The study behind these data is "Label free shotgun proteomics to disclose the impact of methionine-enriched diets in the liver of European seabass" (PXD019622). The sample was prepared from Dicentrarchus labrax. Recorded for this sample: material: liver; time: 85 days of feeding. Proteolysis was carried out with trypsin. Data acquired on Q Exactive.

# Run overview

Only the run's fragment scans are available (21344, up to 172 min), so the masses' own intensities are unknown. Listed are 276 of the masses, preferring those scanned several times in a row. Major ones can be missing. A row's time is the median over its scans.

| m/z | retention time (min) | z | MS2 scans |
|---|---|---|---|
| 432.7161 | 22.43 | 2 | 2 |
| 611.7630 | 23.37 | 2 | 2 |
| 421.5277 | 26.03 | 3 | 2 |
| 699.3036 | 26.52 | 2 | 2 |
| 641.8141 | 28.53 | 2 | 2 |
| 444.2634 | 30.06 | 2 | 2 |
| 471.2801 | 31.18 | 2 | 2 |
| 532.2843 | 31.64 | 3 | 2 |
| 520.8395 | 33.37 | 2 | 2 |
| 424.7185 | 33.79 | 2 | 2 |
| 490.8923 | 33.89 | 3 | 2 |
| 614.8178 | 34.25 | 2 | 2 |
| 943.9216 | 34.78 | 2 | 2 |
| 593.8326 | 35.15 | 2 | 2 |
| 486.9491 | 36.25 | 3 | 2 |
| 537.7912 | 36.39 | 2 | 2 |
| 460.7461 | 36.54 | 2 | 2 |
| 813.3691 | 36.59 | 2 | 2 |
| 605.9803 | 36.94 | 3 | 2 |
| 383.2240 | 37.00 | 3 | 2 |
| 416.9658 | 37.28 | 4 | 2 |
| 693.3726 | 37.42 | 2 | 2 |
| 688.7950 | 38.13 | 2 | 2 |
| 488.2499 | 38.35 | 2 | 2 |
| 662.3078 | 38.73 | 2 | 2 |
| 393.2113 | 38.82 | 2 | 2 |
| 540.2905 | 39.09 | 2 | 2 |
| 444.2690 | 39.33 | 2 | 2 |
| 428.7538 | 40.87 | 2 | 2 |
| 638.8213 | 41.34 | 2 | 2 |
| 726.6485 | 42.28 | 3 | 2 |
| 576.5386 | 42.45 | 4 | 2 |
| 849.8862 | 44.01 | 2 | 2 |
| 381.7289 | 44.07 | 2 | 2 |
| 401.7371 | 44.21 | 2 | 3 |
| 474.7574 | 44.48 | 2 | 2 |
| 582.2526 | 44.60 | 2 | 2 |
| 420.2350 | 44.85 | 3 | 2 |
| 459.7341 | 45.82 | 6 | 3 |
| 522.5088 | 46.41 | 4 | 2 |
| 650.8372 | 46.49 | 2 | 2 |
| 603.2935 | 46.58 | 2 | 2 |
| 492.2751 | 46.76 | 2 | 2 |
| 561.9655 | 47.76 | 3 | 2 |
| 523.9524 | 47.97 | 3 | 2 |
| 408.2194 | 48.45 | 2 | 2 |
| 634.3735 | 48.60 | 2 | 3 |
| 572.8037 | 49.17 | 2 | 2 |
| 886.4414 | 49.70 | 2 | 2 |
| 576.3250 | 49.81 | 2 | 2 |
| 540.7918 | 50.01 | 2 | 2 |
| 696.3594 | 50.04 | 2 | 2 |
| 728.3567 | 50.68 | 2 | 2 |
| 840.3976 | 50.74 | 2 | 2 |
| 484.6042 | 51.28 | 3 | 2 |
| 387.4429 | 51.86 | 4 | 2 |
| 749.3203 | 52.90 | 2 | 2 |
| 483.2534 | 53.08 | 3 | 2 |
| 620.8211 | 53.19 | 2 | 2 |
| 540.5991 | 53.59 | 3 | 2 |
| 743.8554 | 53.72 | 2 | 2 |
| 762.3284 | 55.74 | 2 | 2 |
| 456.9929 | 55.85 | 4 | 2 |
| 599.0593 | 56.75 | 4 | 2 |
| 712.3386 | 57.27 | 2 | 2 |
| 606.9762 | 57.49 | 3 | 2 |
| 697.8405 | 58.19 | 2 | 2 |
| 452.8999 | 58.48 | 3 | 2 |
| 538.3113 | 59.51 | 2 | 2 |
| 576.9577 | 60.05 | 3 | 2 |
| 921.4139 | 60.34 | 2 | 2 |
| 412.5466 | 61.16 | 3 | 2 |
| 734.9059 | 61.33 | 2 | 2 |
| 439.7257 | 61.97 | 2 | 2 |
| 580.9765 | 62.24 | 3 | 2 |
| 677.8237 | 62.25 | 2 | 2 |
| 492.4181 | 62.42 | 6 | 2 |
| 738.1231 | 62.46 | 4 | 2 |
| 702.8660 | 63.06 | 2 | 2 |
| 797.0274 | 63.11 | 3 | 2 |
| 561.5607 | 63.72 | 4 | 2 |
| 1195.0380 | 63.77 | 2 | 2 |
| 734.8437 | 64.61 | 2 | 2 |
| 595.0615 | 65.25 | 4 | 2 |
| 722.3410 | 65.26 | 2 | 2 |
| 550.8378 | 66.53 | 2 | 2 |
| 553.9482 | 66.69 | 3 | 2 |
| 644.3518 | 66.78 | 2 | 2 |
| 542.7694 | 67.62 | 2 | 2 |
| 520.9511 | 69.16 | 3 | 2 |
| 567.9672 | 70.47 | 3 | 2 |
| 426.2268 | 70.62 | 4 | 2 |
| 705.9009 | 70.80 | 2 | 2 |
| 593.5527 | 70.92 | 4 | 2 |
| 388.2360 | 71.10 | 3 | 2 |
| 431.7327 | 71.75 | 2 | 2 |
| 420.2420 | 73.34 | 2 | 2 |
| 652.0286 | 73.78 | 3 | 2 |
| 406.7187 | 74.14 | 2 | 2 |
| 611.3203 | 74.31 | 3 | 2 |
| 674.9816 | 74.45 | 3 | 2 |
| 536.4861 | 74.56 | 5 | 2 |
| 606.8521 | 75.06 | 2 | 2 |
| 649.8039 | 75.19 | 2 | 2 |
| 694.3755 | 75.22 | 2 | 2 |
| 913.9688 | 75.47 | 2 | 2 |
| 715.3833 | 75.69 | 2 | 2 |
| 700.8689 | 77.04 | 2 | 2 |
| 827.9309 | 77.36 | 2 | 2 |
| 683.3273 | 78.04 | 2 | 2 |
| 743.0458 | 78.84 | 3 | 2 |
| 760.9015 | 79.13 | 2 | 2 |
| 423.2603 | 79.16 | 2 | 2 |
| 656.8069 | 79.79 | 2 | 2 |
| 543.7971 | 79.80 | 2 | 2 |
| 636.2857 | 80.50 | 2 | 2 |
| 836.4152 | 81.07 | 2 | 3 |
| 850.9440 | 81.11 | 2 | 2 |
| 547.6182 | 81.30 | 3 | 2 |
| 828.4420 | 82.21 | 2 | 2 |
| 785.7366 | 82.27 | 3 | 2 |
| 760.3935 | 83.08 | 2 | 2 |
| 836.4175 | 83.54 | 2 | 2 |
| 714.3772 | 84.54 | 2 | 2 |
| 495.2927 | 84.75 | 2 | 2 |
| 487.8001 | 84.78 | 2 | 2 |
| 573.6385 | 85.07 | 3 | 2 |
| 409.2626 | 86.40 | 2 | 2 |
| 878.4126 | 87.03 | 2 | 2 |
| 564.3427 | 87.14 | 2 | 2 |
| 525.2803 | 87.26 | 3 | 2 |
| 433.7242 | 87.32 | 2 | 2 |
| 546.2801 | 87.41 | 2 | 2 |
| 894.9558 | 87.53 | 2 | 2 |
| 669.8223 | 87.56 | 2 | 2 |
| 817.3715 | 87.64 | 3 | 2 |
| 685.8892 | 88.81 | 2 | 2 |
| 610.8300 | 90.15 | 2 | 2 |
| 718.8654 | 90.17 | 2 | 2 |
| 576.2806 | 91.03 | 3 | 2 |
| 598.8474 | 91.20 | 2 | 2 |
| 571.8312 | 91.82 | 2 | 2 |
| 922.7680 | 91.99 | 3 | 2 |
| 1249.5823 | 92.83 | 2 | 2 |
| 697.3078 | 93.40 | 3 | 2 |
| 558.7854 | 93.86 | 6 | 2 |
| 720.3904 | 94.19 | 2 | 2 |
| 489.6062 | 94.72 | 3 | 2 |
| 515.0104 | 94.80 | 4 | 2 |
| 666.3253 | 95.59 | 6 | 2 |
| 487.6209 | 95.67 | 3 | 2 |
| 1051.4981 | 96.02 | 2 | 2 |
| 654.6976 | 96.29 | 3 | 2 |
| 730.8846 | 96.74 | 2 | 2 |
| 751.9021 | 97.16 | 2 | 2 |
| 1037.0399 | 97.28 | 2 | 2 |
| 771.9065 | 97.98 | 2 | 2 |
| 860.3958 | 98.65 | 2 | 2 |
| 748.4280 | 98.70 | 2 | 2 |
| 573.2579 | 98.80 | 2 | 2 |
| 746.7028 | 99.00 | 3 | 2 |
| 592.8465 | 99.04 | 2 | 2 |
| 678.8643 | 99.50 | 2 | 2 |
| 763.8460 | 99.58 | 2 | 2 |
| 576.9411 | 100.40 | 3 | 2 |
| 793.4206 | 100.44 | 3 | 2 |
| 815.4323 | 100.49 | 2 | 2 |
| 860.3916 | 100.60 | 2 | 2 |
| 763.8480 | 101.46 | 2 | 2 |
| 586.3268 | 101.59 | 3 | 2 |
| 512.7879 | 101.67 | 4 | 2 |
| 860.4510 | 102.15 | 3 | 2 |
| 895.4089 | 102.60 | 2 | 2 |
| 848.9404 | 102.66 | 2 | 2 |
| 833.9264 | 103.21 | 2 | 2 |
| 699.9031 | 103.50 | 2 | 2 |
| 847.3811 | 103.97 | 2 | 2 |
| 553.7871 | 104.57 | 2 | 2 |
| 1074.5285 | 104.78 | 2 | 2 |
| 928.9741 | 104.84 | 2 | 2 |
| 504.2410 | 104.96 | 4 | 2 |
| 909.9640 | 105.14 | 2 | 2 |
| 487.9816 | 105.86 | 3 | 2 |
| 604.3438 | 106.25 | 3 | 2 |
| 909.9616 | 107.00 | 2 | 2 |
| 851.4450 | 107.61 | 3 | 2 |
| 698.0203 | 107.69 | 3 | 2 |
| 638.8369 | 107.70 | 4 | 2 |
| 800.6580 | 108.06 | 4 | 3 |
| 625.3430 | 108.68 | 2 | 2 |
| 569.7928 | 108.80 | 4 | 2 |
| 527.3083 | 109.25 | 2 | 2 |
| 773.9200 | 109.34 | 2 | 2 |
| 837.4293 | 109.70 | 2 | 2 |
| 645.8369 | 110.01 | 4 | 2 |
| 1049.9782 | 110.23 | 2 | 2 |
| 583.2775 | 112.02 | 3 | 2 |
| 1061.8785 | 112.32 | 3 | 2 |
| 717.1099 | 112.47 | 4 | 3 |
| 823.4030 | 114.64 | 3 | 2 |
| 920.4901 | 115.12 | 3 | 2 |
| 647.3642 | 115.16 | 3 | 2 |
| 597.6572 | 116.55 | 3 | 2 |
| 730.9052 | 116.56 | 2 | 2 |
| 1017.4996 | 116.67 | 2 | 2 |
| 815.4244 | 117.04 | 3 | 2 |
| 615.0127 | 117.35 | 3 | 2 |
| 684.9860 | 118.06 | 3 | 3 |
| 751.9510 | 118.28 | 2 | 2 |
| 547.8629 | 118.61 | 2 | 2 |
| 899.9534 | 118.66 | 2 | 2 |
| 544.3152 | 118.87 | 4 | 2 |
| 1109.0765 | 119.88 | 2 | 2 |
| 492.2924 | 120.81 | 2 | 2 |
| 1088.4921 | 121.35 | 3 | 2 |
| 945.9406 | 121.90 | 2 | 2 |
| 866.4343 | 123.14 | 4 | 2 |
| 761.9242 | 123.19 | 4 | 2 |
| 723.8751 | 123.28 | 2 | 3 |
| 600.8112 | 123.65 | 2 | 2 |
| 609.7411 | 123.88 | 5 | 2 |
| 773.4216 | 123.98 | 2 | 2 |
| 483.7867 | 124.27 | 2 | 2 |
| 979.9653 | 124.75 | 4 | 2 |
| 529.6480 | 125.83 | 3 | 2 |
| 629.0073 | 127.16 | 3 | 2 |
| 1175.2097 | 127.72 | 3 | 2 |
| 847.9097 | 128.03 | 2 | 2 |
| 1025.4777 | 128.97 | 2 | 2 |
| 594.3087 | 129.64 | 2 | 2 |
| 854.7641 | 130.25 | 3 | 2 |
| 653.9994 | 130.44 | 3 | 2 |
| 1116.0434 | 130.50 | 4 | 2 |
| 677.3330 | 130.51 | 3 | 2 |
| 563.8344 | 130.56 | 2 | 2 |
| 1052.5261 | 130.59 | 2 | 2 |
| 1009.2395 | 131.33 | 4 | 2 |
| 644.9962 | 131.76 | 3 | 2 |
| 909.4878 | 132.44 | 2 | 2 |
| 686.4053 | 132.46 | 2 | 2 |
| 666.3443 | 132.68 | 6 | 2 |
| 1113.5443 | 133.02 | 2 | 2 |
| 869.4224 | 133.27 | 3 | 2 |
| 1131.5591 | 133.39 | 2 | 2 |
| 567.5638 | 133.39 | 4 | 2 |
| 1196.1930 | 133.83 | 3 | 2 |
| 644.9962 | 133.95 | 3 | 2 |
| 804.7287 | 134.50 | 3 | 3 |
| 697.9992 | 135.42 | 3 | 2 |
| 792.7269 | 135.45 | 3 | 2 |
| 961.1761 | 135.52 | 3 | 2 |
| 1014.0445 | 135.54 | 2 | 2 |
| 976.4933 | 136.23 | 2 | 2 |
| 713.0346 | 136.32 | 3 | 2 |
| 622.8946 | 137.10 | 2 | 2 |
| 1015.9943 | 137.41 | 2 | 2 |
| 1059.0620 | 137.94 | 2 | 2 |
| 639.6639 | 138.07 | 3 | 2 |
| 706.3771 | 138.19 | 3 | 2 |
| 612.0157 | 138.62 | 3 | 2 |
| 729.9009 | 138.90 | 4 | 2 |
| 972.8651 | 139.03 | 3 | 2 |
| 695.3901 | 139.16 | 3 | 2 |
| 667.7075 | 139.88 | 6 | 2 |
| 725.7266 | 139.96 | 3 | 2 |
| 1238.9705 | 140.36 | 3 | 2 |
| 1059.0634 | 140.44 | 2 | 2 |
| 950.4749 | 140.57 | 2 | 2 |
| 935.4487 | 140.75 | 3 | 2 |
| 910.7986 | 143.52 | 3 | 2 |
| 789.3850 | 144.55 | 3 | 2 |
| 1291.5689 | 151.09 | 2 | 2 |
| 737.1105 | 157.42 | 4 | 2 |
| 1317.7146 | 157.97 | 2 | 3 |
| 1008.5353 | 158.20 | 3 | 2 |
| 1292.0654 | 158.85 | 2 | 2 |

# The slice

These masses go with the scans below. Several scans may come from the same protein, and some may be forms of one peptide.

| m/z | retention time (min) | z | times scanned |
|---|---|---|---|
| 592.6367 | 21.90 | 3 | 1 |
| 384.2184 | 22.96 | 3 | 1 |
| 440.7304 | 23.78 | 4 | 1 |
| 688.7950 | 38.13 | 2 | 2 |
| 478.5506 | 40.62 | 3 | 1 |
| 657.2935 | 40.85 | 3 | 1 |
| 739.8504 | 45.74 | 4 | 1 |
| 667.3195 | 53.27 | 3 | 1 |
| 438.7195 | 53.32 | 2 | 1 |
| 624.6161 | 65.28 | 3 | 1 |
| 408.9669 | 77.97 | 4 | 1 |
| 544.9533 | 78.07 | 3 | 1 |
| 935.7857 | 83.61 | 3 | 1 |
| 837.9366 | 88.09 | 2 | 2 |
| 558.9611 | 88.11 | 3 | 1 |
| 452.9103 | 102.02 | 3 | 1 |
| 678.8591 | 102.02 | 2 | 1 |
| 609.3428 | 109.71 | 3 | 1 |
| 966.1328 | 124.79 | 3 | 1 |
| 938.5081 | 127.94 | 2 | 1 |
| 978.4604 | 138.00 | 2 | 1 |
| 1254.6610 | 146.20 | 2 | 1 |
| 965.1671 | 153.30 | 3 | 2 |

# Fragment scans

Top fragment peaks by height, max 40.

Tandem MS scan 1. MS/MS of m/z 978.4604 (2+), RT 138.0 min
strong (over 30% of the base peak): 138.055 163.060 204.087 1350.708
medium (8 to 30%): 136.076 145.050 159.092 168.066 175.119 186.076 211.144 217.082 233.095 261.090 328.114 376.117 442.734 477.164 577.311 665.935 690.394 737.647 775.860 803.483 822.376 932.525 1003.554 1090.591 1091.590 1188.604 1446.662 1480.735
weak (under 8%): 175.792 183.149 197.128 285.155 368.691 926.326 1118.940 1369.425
Fragment matches: y(1) +R (175.119) | y(5) (577.311) | y(6) +L (690.394) | y(7) +L (803.483) | y(8) +E (932.525) | y(9) +A (1003.554) | y(10) +S (1090.591) | y(12) +PY (1350.708) | b(2) +ME (261.090) | b(3) +D (376.117) | b(4) +T (477.164) | a(2) (233.095) | internal-DT (217.082) | Imm-Y (136.076) | y(10) isotope (1091.590)
Candidate peptides:
* MEDTEPYSAELLSAMIR, probability 99%
From: Guanine nucleotide-binding protein G(o) subunit alpha (LOC127353458, A0A8P4KF27)

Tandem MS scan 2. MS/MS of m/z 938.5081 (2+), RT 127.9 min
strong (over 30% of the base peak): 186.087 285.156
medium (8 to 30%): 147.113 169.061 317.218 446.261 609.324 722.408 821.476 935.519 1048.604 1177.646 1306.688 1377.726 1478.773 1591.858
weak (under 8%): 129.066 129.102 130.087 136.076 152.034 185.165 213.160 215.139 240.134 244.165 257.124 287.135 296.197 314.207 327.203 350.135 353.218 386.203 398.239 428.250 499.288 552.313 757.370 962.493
Fragment matches: y(1) +K (147.113) | y(3) +GI (317.218) | y(4) +E (446.261) | y(5) +Y (609.324) | y(6) +L (722.408) | y(7) +V (821.476) | y(8) +N (935.519) | y(9) +L (1048.604) | y(10) +E (1177.646) | y(11) +E (1306.688) | y(12) +A (1377.726) | y(13) +T (1478.773) | y(14) +L (1591.858) | b(2) +GQ (186.087) | b(3) +V (285.156) | b(4) +L (398.239) | b(5) +T (499.288) | y(1)-18 (129.102) | y(1)-17 (130.087) | y(4)-18 (428.250) | b(2)-17 (169.061) | b(6)-18 (552.313) | internal-VL-28 (185.165) | internal-VL (213.160) | internal-LT (215.139) | internal-VLT-18 (296.197) | internal-VLT (314.207) | internal-LNV (327.203) | internal-YEG (350.135) | Imm-Y (136.076)
Candidate peptides:
* GQVLTAEELNVLYEGIK, probability 99%
From: Pyridoxal kinase (A0A8C4D901)

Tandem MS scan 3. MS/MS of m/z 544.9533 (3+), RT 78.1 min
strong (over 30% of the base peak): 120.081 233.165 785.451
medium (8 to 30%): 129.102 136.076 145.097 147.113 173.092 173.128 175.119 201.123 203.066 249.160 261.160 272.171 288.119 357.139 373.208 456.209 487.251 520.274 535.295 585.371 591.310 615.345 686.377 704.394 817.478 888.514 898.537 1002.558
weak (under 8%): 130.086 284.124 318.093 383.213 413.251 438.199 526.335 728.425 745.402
Fragment matches: y(1) +R (175.119) | y(3) +AH (383.213) | y(4) +H (520.274) | y(5) +A (591.310) | y(6) +I (704.394) | y(7) +L (817.478) | y(8) +A (888.514) | y(9) +N (1002.558) | b(2) +LS (201.123) | a(2) (173.128) | internal-SDD (318.093)
Candidate peptides:
* LSSDDLNALIAHAHR, probability 99%
From: MICOS complex subunit MIC60 (immt, A0A8C4DWH4)

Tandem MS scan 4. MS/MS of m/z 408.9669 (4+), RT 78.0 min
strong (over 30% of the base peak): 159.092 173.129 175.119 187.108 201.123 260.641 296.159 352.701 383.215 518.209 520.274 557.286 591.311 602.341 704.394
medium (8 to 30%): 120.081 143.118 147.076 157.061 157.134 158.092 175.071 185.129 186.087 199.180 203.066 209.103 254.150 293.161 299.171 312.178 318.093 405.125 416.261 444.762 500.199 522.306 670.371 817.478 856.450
Same neutral mass as scan 3, in a different charge state and at about the same time. Recurring here: that scan's b(2), y(1), y(3), y(4), y(5), y(6) and y(7).
Fragment matches: y(1) +R (175.119) | y(2) +H (312.178) | y(3) +A (383.215) | y(4) +H (520.274) | y(4)^2 (260.641) | y(5) +A (591.311) | y(5)^2 (296.159) | y(6) +I (704.394) | y(6)^2 (352.701) | y(7) +L (817.478) | y(8)^2 +A (444.762) | b(2) +LS (201.123) | b(5) +SDD (518.209) | y(1)-17 (158.092) | b(5)-18 (500.199) | a(2) (173.129) | internal-SS-28 (147.076) | internal-SS-18 (157.061) | internal-AL-28 (157.134) | internal-SS (175.071) | internal-AL (185.129) | internal-NA (186.087) | internal-SD (203.066) | internal-AH (209.103) | internal-LNA (299.171) | internal-SDD (318.093) | internal-SSDD (405.125)
Candidate peptides:
* LSSDDLNALIAHAHR, probability 99%
From: MICOS complex subunit MIC60 (immt, A0A8C4DWH4)

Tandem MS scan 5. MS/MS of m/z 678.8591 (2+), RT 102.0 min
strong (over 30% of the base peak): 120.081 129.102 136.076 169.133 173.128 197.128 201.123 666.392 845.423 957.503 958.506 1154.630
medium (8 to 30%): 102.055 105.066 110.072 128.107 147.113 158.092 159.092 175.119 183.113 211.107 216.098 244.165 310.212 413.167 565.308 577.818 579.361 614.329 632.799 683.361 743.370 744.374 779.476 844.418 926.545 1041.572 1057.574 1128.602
Fragment matches: y(1) +R (175.119) | y(4) +YLK (579.361) | y(5) +S (666.392) | y(6) +L (779.476) | y(7) +F (926.545) | y(8) +D (1041.572) | y(9) +S (1128.602) | y(1)-17 (158.092) | b(2)-18 (211.107) | b(4)-18 (413.167) | a(1) (102.055) | a(2) (201.123) | Imm-F (120.081) | Imm-Y (136.076)
Candidate peptides:
* EVSDFLSYLKR, probability 99%
From: Protein disulfide-isomerase (pdia3, A0A8C4DMZ4)

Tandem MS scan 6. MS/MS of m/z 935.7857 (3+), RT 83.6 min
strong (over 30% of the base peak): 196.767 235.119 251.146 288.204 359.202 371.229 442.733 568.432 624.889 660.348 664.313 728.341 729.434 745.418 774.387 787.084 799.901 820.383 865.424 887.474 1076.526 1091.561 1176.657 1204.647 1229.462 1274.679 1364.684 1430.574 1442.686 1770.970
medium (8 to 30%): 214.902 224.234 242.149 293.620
Fragment matches: y(6) (745.418) | y(9) +TDD (1076.526) | b(5) (660.348) | b(6) +N (774.387) | b(7) +I (887.474) | b(9) +FG (1091.561) | b(10) +I (1204.647) | b(11) +C(cam) (1364.684) | b(13)^2 +PH (799.901) | b(14)^2 +M (865.424) | y(3)-17 (371.229) | y(11)-17^2 (664.313) | a(10) (1176.657) | internal-PH (235.119) | internal-IQ (242.149)
Candidate peptides:
* RFIQDNIFGIC(cam)PHMTDDNKDQLK, probability 90%
From: Protein disulfide-isomerase (pdia3, A0A8C4DMZ4)

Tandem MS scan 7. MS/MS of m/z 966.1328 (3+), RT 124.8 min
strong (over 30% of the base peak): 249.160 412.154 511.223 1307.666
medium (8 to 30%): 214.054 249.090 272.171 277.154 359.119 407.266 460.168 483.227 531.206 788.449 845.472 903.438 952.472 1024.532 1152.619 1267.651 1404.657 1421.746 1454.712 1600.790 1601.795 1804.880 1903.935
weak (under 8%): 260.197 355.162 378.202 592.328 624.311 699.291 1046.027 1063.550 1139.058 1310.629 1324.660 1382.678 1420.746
Fragment matches: y(2) +LK (260.197) | y(3) +F (407.266) | y(9) (1024.532) | y(10) +K (1152.619) | y(11) +D (1267.651) | y(12) +D (1382.678) | y(14) +FA (1600.790) | y(16) +GF (1804.880) | y(17) +V (1903.935) | y(17)^2 (952.472) | y(24)^2 (1310.629) | b(2) +YI (277.154) | b(3) +T (378.202) | a(2) (249.160) | internal-DQD (359.119) | internal-TDQD (460.168) | y(14) isotope (1601.795)
Candidate peptides:
* YITDQDASVVGFFADDKSTAQTEFLK, probability 90%
From: Protein disulfide-isomerase (pdia3, A0A8C4DMZ4)

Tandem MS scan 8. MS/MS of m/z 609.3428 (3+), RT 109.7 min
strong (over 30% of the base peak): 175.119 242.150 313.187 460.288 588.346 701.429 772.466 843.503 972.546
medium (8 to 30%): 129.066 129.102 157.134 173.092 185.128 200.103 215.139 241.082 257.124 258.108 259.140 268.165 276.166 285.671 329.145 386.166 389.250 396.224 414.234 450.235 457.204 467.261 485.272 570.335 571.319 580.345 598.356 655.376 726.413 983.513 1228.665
Fragment matches: y(1) +R (175.119) | y(2) +T (276.166) | y(3) +I (389.250) | y(4) +A (460.288) | y(5) +Q (588.346) | y(6) +L (701.429) | y(7) +A (772.466) | y(8) +A (843.503) | y(9) +E (972.546) | y(12) +GAQ (1228.665) | b(2) +AT (173.092) | b(4) +LQ (414.234) | b(5) +A (485.272) | b(6) +I (598.356) | b(7) +G (655.376) | b(8) +A (726.413) | b(10) +QE (983.513) | y(2)-17 (259.140) | y(5)-18 (570.335) | y(5)-17 (571.319) | y(5)-18^2 (285.671) | b(3)-18 (268.165) | b(4)-18 (396.224) | b(5)-18 (467.261) | b(6)-18 (580.345) | internal-GA (129.066) | internal-AI-28 (157.134) | internal-AI (185.128) | internal-QA (200.103) | internal-TL (215.139) | internal-LQ (242.150) | internal-GAQ (257.124) | internal-QE (258.108) | internal-LQA (313.187) | internal-AQE (329.145) | internal-GAQE (386.166)
Candidate peptides:
* ATLQAIGAQEAALQAITR, probability 99%
From: MICOS complex subunit MIC60 (immt, A0A8C4DWH4)

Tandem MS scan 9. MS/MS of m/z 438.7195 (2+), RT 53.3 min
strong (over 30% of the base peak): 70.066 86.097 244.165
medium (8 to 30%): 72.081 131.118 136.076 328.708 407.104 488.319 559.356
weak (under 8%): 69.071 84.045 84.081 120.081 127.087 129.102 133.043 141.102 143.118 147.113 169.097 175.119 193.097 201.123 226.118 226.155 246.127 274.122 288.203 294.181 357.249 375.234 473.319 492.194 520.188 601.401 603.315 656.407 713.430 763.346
Fragment matches: y(1) +K (147.113) | y(2) +P (244.165) | y(3) +I (357.249) | y(5) +MD (603.315) | y(6) +C(cam) (763.346) | b(2) +IC(cam) (274.122) | b(4) +MD (520.188) | y(1)-18 (129.102) | y(2)-18 (226.155) | a(2) (246.127) | a(4) (492.194) | internal-C(cam)MD (407.104) | Imm-P (70.066) | Imm-K-17 (84.081) | Imm-L/I (86.097) | Imm-C(cam) (133.043)
Candidate peptides:
* IC(cam)MDIPK, probability 99%
From: Pyridoxal kinase (A0A8C4D901)
Looks chimeric with: YGPALSIR [z=2] - y(1) (175.119) | y(2) (288.203) | y(3) (375.234) | y(4) (488.319) | y(5) (559.356) | y(6) (656.407) | y(7) (713.430)

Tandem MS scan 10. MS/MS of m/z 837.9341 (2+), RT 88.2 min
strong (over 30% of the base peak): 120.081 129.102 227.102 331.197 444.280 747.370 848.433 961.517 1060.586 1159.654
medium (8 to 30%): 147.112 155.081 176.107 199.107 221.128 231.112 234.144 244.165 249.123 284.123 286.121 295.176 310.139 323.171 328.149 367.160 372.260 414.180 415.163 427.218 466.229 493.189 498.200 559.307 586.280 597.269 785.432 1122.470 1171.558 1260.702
Fragment matches: y(1) +K (147.112) | y(2) +S (234.144) | y(3) +P (331.197) | y(4) +L (444.280) | y(5) +D (559.307) | y(8) +TST (848.433) | y(9) +L (961.517) | y(10) +V (1060.586) | y(11) +V (1159.654) | y(12) +T (1260.702) | b(3) +MGP (286.121) | b(4) +E (415.163) | y(1)-18 (129.102) | b(5)-18 (498.200) | b(6)-18 (597.269) | internal-GP (155.081) | internal-PE-28 (199.107) | internal-PE (227.102) | internal-GPE (284.123) | internal-PET-18 (310.139) | internal-PET (328.149) | internal-PETV (427.218)
Candidate peptides:
* MGPETVVLTSTDLPSK, probability 99%
From: Pyridoxal kinase (A0A8C4D901)

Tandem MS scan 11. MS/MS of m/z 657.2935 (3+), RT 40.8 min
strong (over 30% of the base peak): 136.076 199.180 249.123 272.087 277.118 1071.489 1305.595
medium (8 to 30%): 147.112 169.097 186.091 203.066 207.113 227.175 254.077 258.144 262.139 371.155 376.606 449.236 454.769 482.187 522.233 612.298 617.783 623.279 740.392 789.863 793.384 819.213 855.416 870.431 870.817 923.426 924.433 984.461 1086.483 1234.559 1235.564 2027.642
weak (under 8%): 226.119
Fragment matches: y(1) +K (147.112) | y(4) +TSN (449.236) | y(5) +Y (612.298) | y(6) +K (740.392) | y(7) +D (855.416) | y(8) +E (984.461) | y(9) +S (1071.489) | y(10) +Y (1234.559) | y(10)^2 (617.783) | y(11) +A (1305.595) | y(14)^2 +SSV (789.863) | b(2) +FE (277.118) | a(2) (249.123) | internal-DS (203.066) | internal-SVA (258.144) | Imm-Y (136.076) | y(10) isotope (1235.564)
Candidate peptides:
* FEDSSVAYSEDKYTSNK, probability 99%
From: Protein disulfide-isomerase (pdia3, A0A8C4DMZ4)

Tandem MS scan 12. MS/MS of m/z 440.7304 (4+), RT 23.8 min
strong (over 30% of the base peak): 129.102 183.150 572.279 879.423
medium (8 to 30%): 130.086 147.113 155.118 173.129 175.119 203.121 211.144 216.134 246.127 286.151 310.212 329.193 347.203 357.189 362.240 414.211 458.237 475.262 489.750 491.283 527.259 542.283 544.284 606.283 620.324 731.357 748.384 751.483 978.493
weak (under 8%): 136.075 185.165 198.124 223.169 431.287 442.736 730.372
Fragment matches: y(1) +K (147.113) | y(3) +SK (362.240) | y(4) +E (491.283) | y(5) +E (620.324) | y(6) +Q (748.384) | y(7) +M (879.423) | y(8) +V (978.493) | y(8)^2 (489.750) | b(2) +RE (286.151) | b(3) +A (357.189) | b(4) +T (458.237) | b(5) +N (572.279) | y(1)-18 (129.102) | y(1)-17 (130.086) | y(6)-18 (730.372) | y(6)-17 (731.357) | a(3) (329.193) | a(5) (544.284) | internal-PL-28 (183.150) | internal-SK-18 (198.124) | internal-PL (211.144) | internal-SK (216.134) | internal-PLV (310.212)
Candidate peptides:
* REATNPLVMQEESKK, probability 99%
From: Protein disulfide-isomerase (pdia3, A0A8C4DMZ4)

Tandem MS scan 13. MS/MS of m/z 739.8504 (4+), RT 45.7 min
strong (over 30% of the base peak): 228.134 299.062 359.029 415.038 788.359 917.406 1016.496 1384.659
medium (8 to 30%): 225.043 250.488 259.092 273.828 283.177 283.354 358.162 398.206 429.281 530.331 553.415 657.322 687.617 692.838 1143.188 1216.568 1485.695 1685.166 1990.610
Fragment matches: y(4) (429.281) | y(5) +T (530.331) | y(10) (1016.496) | y(12) +AE (1216.568) | y(14) +PA (1384.659) | y(14)^2 (692.838) | b(6) (657.322) | b(7) +M (788.359) | b(8) +E (917.406) | internal-VQ (228.134) | internal-EE (259.092) | internal-PGK (283.177) | internal-VEE (358.162)
Candidate peptides:
* KQAAEEMEVQVEEAPAAENGAEDTPGKK, probability 90%
From: Nucleolar protein 56 (nop56, A0A8C4IQB0)

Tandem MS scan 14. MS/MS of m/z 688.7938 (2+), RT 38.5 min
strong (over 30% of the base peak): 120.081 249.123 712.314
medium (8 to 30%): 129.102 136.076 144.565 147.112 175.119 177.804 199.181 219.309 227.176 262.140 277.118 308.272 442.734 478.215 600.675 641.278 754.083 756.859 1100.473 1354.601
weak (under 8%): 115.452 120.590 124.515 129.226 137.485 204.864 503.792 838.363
Relative to scan 11, the neutral mass is about 593.29 Da lighter. The peaks in common include scan 11's b(2) and y(1). Moved by the same mass: that scan's y(9) to 478.215 (y(4) here), y(10) to 641.278 (y(5) here), y(11) to 712.314 (y(6) here).
Fragment matches: y(1) +K (147.112) | y(2) +D (262.140) | y(4) +SE (478.215) | y(5) +Y (641.278) | y(6) +A (712.314) | y(10) (1100.473) | b(2) +FE (277.118) | y(1)-18 (129.102) | a(2) (249.123) | Imm-F (120.081) | Imm-Y (136.076)
Candidate peptides:
* FEDSSVAYSEDK, probability 99%
From: Protein disulfide-isomerase (pdia3, A0A8C4DMZ4)

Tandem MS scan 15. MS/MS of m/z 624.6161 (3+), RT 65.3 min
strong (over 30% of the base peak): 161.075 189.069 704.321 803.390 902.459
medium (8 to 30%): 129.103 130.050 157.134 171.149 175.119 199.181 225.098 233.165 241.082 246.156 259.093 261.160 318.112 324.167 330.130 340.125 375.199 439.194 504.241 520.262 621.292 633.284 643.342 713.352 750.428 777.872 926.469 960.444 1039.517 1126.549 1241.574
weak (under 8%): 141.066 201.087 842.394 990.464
Fragment matches: y(1) +R (175.119) | y(2) +A (246.156) | y(3) +E (375.199) | y(4) +E (504.241) | y(5) +E (633.284) | y(6) +A (704.321) | y(7) +V (803.390) | y(8) +V (902.459) | y(9) +H (1039.517) | y(9)^2 (520.262) | y(10) +S (1126.549) | y(11) +D (1241.574) | y(11)^2 (621.292) | y(13)^2 +AI (713.352) | y(14)^2 +E (777.872) | y(15)^2 +E (842.394) | b(2) +GM (189.069) | b(3) +E (318.112) | a(2) (161.075) | internal-EA (201.087) | internal-SH (225.098) | internal-EE-18 (241.082) | internal-EE (259.093) | internal-SHV (324.167) | internal-EEA (330.130) | internal-DSH (340.125) | internal-DSHV (439.194)
Candidate peptides:
* GMEEAIDSHVVAEEEAR, probability 90%
From: MICOS complex subunit MIC60 (immt, A0A8C4DWH4)

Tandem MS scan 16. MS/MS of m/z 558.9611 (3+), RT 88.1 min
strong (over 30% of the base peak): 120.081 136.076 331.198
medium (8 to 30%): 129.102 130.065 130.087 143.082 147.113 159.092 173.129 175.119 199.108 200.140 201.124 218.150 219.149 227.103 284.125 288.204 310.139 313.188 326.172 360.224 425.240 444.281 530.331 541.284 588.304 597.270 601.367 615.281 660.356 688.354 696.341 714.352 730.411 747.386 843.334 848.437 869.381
Same neutral mass as scan 10, in a different charge state and at about the same time. Recurring here: scan 10's y(1), y(3), y(4) and y(8).
Fragment matches: y(1) +K (147.113) | y(3) +PS (331.198) | y(4) +L (444.281) | y(6) +TD (660.356) | y(7) +S (747.386) | y(8) +T (848.437) | b(6) (615.281) | b(7) +V (714.352) | y(1)-18 (129.102) | y(1)-17 (130.087) | y(3)-18 (313.188) | b(6)-18 (597.270) | b(7)-18 (696.341) | internal-GPE (284.125) | internal-DLP (326.172)
Candidate peptides:
* MGPETVVLTSTDLPSK, probability 99%
From: Pyridoxal kinase (A0A8C4D901)
Looks chimeric with: VPDSGEEEVEAAVAAAK [z=3] - y(2) (218.150) | y(4) (360.224) | y(6) (530.331) | y(7) (601.367) | y(8) (730.411) | b(8) (843.334)

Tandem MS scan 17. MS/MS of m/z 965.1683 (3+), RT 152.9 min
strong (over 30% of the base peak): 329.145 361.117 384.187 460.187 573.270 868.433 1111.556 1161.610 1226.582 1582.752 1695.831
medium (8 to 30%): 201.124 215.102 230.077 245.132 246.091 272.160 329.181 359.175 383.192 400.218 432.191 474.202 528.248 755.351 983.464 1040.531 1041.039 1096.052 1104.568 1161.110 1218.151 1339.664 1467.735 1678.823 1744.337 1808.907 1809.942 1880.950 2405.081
Fragment matches: y(6) (755.351) | y(7) +I (868.433) | y(8) +D (983.464) | y(9) +K (1111.556) | y(10) +D (1226.582) | y(11) +L (1339.664) | y(12) +Q (1467.735) | y(13) +D (1582.752) | y(14) +L (1695.831) | y(15) +L (1808.907) | y(18)^2 +SIA (1040.531) | y(19)^2 +Q (1104.568) | y(20)^2 +I (1161.110) | b(2) +VD (215.102) | b(3) +N (329.145) | b(4) +M (460.187) | b(5) +I (573.270) | y(14)-17 (1678.823) | y(19)-17^2 (1096.052) | a(4) (432.191) | internal-SI (201.124) | internal-DN (230.077) | internal-MI (245.132) | internal-NM (246.091) | internal-SIA (272.160) | internal-IQS (329.181) | internal-NMI (359.175) | internal-DNM (361.117) | internal-QSIA (400.218) | internal-DNMI (474.202) | y(18)^2 isotope (1041.039) | y(20)^2 isotope (1161.610)
Candidate peptides:
* VDNMIIQSIALLDQLDKDINTFSMR, probability 99%
From: Nucleolar protein 56 (nop56, A0A8C4IQB0)

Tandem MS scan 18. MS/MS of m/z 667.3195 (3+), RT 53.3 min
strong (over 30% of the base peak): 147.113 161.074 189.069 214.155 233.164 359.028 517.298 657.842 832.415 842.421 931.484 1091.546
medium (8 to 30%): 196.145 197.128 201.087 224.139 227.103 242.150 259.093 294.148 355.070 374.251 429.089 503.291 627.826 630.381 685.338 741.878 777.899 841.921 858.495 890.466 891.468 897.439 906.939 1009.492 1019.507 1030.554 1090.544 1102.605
Against scan 15, this peptide measures about 128.11 Da heavier. The peaks in common include that scan's b(2). Moved by the same mass, divided by the ion's charge: that scan's y(6) to 832.415 (y(7) here), y(7) to 931.484 (y(8) here), y(8) to 1030.554 (y(9) here), y(11)^2 to 685.338 (y(12)^2 here), y(14)^2 to 841.921 (y(15)^2 here).
Fragment matches: y(1) +K (147.113) | y(3) +AR (374.251) | y(4) +E (503.291) | y(7) +AEE (832.415) | y(8) +V (931.484) | y(9) +V (1030.554) | y(11)^2 +SH (627.826) | y(12)^2 +D (685.338) | y(13)^2 +I (741.878) | y(15)^2 +EA (841.921) | b(2) +GM (189.069) | y(16)-18^2 (897.439) | a(2) (161.074) | y(15)^2 isotope (842.421)
Candidate peptides:
* GMEEAIDSHVVAEEEARK, probability 99%
From: MICOS complex subunit MIC60 (immt, A0A8C4DWH4)

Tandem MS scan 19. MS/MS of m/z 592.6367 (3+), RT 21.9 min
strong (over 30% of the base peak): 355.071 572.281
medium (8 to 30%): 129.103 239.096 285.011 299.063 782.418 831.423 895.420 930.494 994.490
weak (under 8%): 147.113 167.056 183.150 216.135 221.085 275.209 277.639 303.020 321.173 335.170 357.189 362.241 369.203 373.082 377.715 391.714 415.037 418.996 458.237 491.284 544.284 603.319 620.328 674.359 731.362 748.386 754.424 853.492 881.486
Relative to scan 12, the neutral mass is about 16.00 Da heavier. Recurring here: scan 12's b(3), b(4), b(5), y(1), y(3), y(4), y(5) and y(6). Shifted by that mass: scan 12's y(7) to 895.420, y(8) to 994.490.
Fragment matches: y(1) +K (147.113) | y(2) +K (275.209) | y(3) +S (362.241) | y(4) +E (491.284) | y(5) +E (620.328) | y(6) +Q (748.386) | y(7) +M(ox) (895.420) | y(8) +V (994.490) | b(3) +REA (357.189) | b(4) +T (458.237) | b(5) +N (572.281) | b(6)^2 +P (335.170) | b(7) +L (782.418) | b(7)^2 (391.714) | b(8) +V (881.486) | y(1)-18 (129.103) | y(6)-17 (731.362) | y(7)-64 (831.423) | y(8)-64 (930.494) | b(5)-18^2 (277.639) | a(5) (544.284) | a(7) (754.424) | a(8) (853.492) | internal-SK (216.135)
Candidate peptides:
* REATNPLVM(ox)QEESKK, probability 99%
From: Protein disulfide-isomerase (pdia3, A0A8C4DMZ4)

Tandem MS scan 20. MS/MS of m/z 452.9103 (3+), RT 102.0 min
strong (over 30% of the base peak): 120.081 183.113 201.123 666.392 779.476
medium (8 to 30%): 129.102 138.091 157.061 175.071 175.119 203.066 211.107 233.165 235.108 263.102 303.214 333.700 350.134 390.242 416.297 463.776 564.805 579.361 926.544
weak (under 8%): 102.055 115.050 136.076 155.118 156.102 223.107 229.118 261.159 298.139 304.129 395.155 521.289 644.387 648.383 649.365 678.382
Same neutral mass as scan 5, in a different charge state and at about the same time. Recurring here: scan 5's y(1), y(4), y(5), y(6) and y(7).
Fragment matches: y(1) +R (175.119) | y(2) +K (303.214) | y(3) +L (416.297) | y(4) +Y (579.361) | y(5) +S (666.392) | y(5)^2 (333.700) | y(6) +L (779.476) | y(6)^2 (390.242) | y(7) +F (926.544) | y(7)^2 (463.776) | y(8)^2 +D (521.289) | y(9)^2 +S (564.805) | b(2) +EV (229.118) | y(5)-18 (648.383) | y(5)-17 (649.365) | b(2)-18 (211.107) | b(3)-18 (298.139) | a(1) (102.055) | a(2) (201.123) | internal-SD-28 (175.071) | internal-SD (203.066) | internal-FL-28 (233.165) | internal-DF-28 (235.108) | internal-FL (261.159) | internal-DF (263.102) | internal-SDF (350.134) | Imm-F (120.081) | Imm-Y (136.076)
Candidate peptides:
* EVSDFLSYLKR, probability 99%
From: Protein disulfide-isomerase (pdia3, A0A8C4DMZ4)

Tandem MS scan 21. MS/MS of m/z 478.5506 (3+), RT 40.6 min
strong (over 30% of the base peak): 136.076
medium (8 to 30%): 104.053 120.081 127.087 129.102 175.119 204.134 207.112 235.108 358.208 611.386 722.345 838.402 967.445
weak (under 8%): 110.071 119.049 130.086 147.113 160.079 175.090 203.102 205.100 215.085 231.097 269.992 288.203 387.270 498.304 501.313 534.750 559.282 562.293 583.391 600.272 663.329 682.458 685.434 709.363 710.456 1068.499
Fragment matches: y(1) +K (147.113) | y(2) +G (204.134) | y(5) +SRD (562.293) | y(6) +F (709.363) | y(7) +E (838.402) | y(8) +E (967.445) | y(9) +T (1068.499) | y(9)^2 (534.750) | y(10)^2 +M (600.272) | b(2) +YA (235.108) | y(1)-18 (129.102) | y(1)-17 (130.086) | a(2) (207.112) | internal-TE-28 (203.102) | internal-TE (231.097) | Imm-M (104.053) | Imm-F (120.081) | Imm-Y (136.076)
Candidate peptides:
* YAMTEEFSRDGK, probability 99%
From: Protein disulfide-isomerase (pdia3, A0A8C4DMZ4)
Looks chimeric with: LREVLVYNSPGGK [z=3] - y(4) (358.208) | b(4) (498.304) | y(6) (559.282) | b(5) (611.386) | b(6) (710.456) | y(7) (722.345)

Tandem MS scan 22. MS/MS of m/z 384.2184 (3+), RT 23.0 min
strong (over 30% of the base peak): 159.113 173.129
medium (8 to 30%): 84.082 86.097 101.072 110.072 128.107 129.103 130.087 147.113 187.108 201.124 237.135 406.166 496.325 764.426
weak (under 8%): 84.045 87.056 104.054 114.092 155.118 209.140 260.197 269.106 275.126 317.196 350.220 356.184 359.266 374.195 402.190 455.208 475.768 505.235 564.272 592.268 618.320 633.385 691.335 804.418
Fragment matches: y(1) +K (147.113) | y(2) +I (260.197) | y(3) +V (359.266) | y(4) +H (496.325) | y(5) +H (633.385) | y(5)^2 (317.196) | y(6) +M (764.426) | y(8)^2 +SV (475.768) | b(2) +TV (201.124) | y(1)-18 (129.103) | y(1)-17 (130.087) | a(2) (173.129) | internal-VS-28 (159.113) | internal-VS (187.108) | internal-HV-28 (209.140) | internal-HV (237.135) | internal-MH (269.106) | internal-HH (275.126) | internal-HVI (350.220) | internal-HHV (374.195) | internal-MHH (406.166) | internal-SVMH (455.208) | internal-VMHH (505.235) | Imm-K-17 (84.082) | Imm-L/I (86.097) | Imm-M (104.054) | Imm-H (110.072)
Candidate peptides:
* TVSVMHHVIK, probability 99%
From: Pyridoxal kinase (A0A8C4D901)

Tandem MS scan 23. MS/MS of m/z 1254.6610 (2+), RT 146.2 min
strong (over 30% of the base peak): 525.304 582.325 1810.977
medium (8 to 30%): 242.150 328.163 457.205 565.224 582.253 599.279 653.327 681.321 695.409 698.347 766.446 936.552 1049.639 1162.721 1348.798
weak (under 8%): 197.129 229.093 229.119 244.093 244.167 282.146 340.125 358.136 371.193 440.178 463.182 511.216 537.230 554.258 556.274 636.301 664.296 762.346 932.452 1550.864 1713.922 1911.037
Fragment matches: y(2) +PK (244.167) | y(5) +PPS (525.304) | y(6) +G (582.325) | y(7) +L (695.409) | y(8) +A (766.446) | y(10) +GL (936.552) | y(11) +L (1049.639) | y(12) +L (1162.721) | y(13) +W (1348.798) | y(15) +SD (1550.864) | y(16) +Y (1713.922) | y(17) +P (1810.977) | b(3) +AAV (242.150) | b(4) +E (371.193) | b(6) +NN (599.279) | b(7) +V (698.347) | b(6)-17 (582.253) | b(7)-17 (681.321) | internal-VP (197.129) | internal-NN (229.093) | internal-VE (229.119) | internal-EN (244.093) | internal-PPS (282.146) | internal-NNV (328.163) | internal-ENN-18 (340.125) | internal-ENN (358.136) | internal-VENN (457.205) | internal-PYSD (463.182) | internal-PYSDWL (762.346)
Candidate peptides:
* AAVENNVPYSDWLLGLALGPPSPK, probability 99%
From: MICOS complex subunit MIC60 (immt, A0A8C4DWH4)

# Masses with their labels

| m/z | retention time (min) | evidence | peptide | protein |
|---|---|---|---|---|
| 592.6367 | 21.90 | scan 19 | REATNPLVM(ox)QEESKK | pdia3 |
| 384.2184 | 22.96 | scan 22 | TVSVMHHVIK | Pyridoxal kinase (A0A8C4D901) |
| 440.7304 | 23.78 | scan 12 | REATNPLVMQEESKK | pdia3 |
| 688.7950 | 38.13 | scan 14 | FEDSSVAYSEDK | pdia3 |
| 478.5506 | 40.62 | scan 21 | YAMTEEFSRDGK | pdia3 |
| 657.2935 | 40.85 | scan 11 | FEDSSVAYSEDKYTSNK | pdia3 |
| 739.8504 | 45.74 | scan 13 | KQAAEEMEVQVEEAPAAENGAEDTPGKK | nop56 |
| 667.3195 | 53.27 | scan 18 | GMEEAIDSHVVAEEEARK | immt |
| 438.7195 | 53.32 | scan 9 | IC(cam)MDIPK | Pyridoxal kinase (A0A8C4D901) |
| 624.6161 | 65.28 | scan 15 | GMEEAIDSHVVAEEEAR | immt |
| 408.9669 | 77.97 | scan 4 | LSSDDLNALIAHAHR | immt |
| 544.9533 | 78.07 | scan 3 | LSSDDLNALIAHAHR | immt |
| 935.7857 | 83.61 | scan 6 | RFIQDNIFGIC(cam)PHMTDDNKDQLK | pdia3 |
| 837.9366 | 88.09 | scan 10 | MGPETVVLTSTDLPSK | Pyridoxal kinase (A0A8C4D901) |
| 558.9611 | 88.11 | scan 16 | MGPETVVLTSTDLPSK | Pyridoxal kinase (A0A8C4D901) |
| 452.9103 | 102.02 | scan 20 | EVSDFLSYLKR | pdia3 |
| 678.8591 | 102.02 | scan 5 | EVSDFLSYLKR | pdia3 |
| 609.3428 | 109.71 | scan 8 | ATLQAIGAQEAALQAITR | immt |
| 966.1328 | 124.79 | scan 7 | YITDQDASVVGFFADDKSTAQTEFLK | pdia3 |
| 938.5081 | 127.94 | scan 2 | GQVLTAEELNVLYEGIK | Pyridoxal kinase (A0A8C4D901) |
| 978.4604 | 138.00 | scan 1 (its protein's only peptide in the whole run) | MEDTEPYSAELLSAMIR | Guanine nucleotide-binding protein G(o) subunit alpha (A0A8P4KF27) (rests on one peptide) |
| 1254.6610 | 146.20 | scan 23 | AAVENNVPYSDWLLGLALGPPSPK | immt |
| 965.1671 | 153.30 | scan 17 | VDNMIIQSIALLDQLDKDINTFSMR | nop56 |

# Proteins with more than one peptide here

- Scans 2, 9, 10, 16 and 22: 4 peptides of Pyridoxal kinase (A0A8C4D901). These scans cover residues 52-68, 174-189, 215-221 and 255-264 of its 312 residues.
- Scans 3, 4, 8, 15, 18 and 23: 5 peptides of MICOS complex subunit MIC60 (immt, A0A8C4DWH4). These scans cover residues 71-94, 252-269, 408-422 and 560-577 of its 768 residues.
- Scans 5, 6, 7, 11, 12, 14, 19, 20 and 21: 7 peptides of Protein disulfide-isomerase (pdia3, A0A8C4DMZ4). These scans cover residues 145-170, 212-228, 231-253, 333-344 and 469-493 of its 508 residues.
- Scans 13 and 17: 2 peptides of Nucleolar protein 56 (nop56, A0A8C4IQB0). These scans cover residues 165-189 and 485-512 of its 576 residues.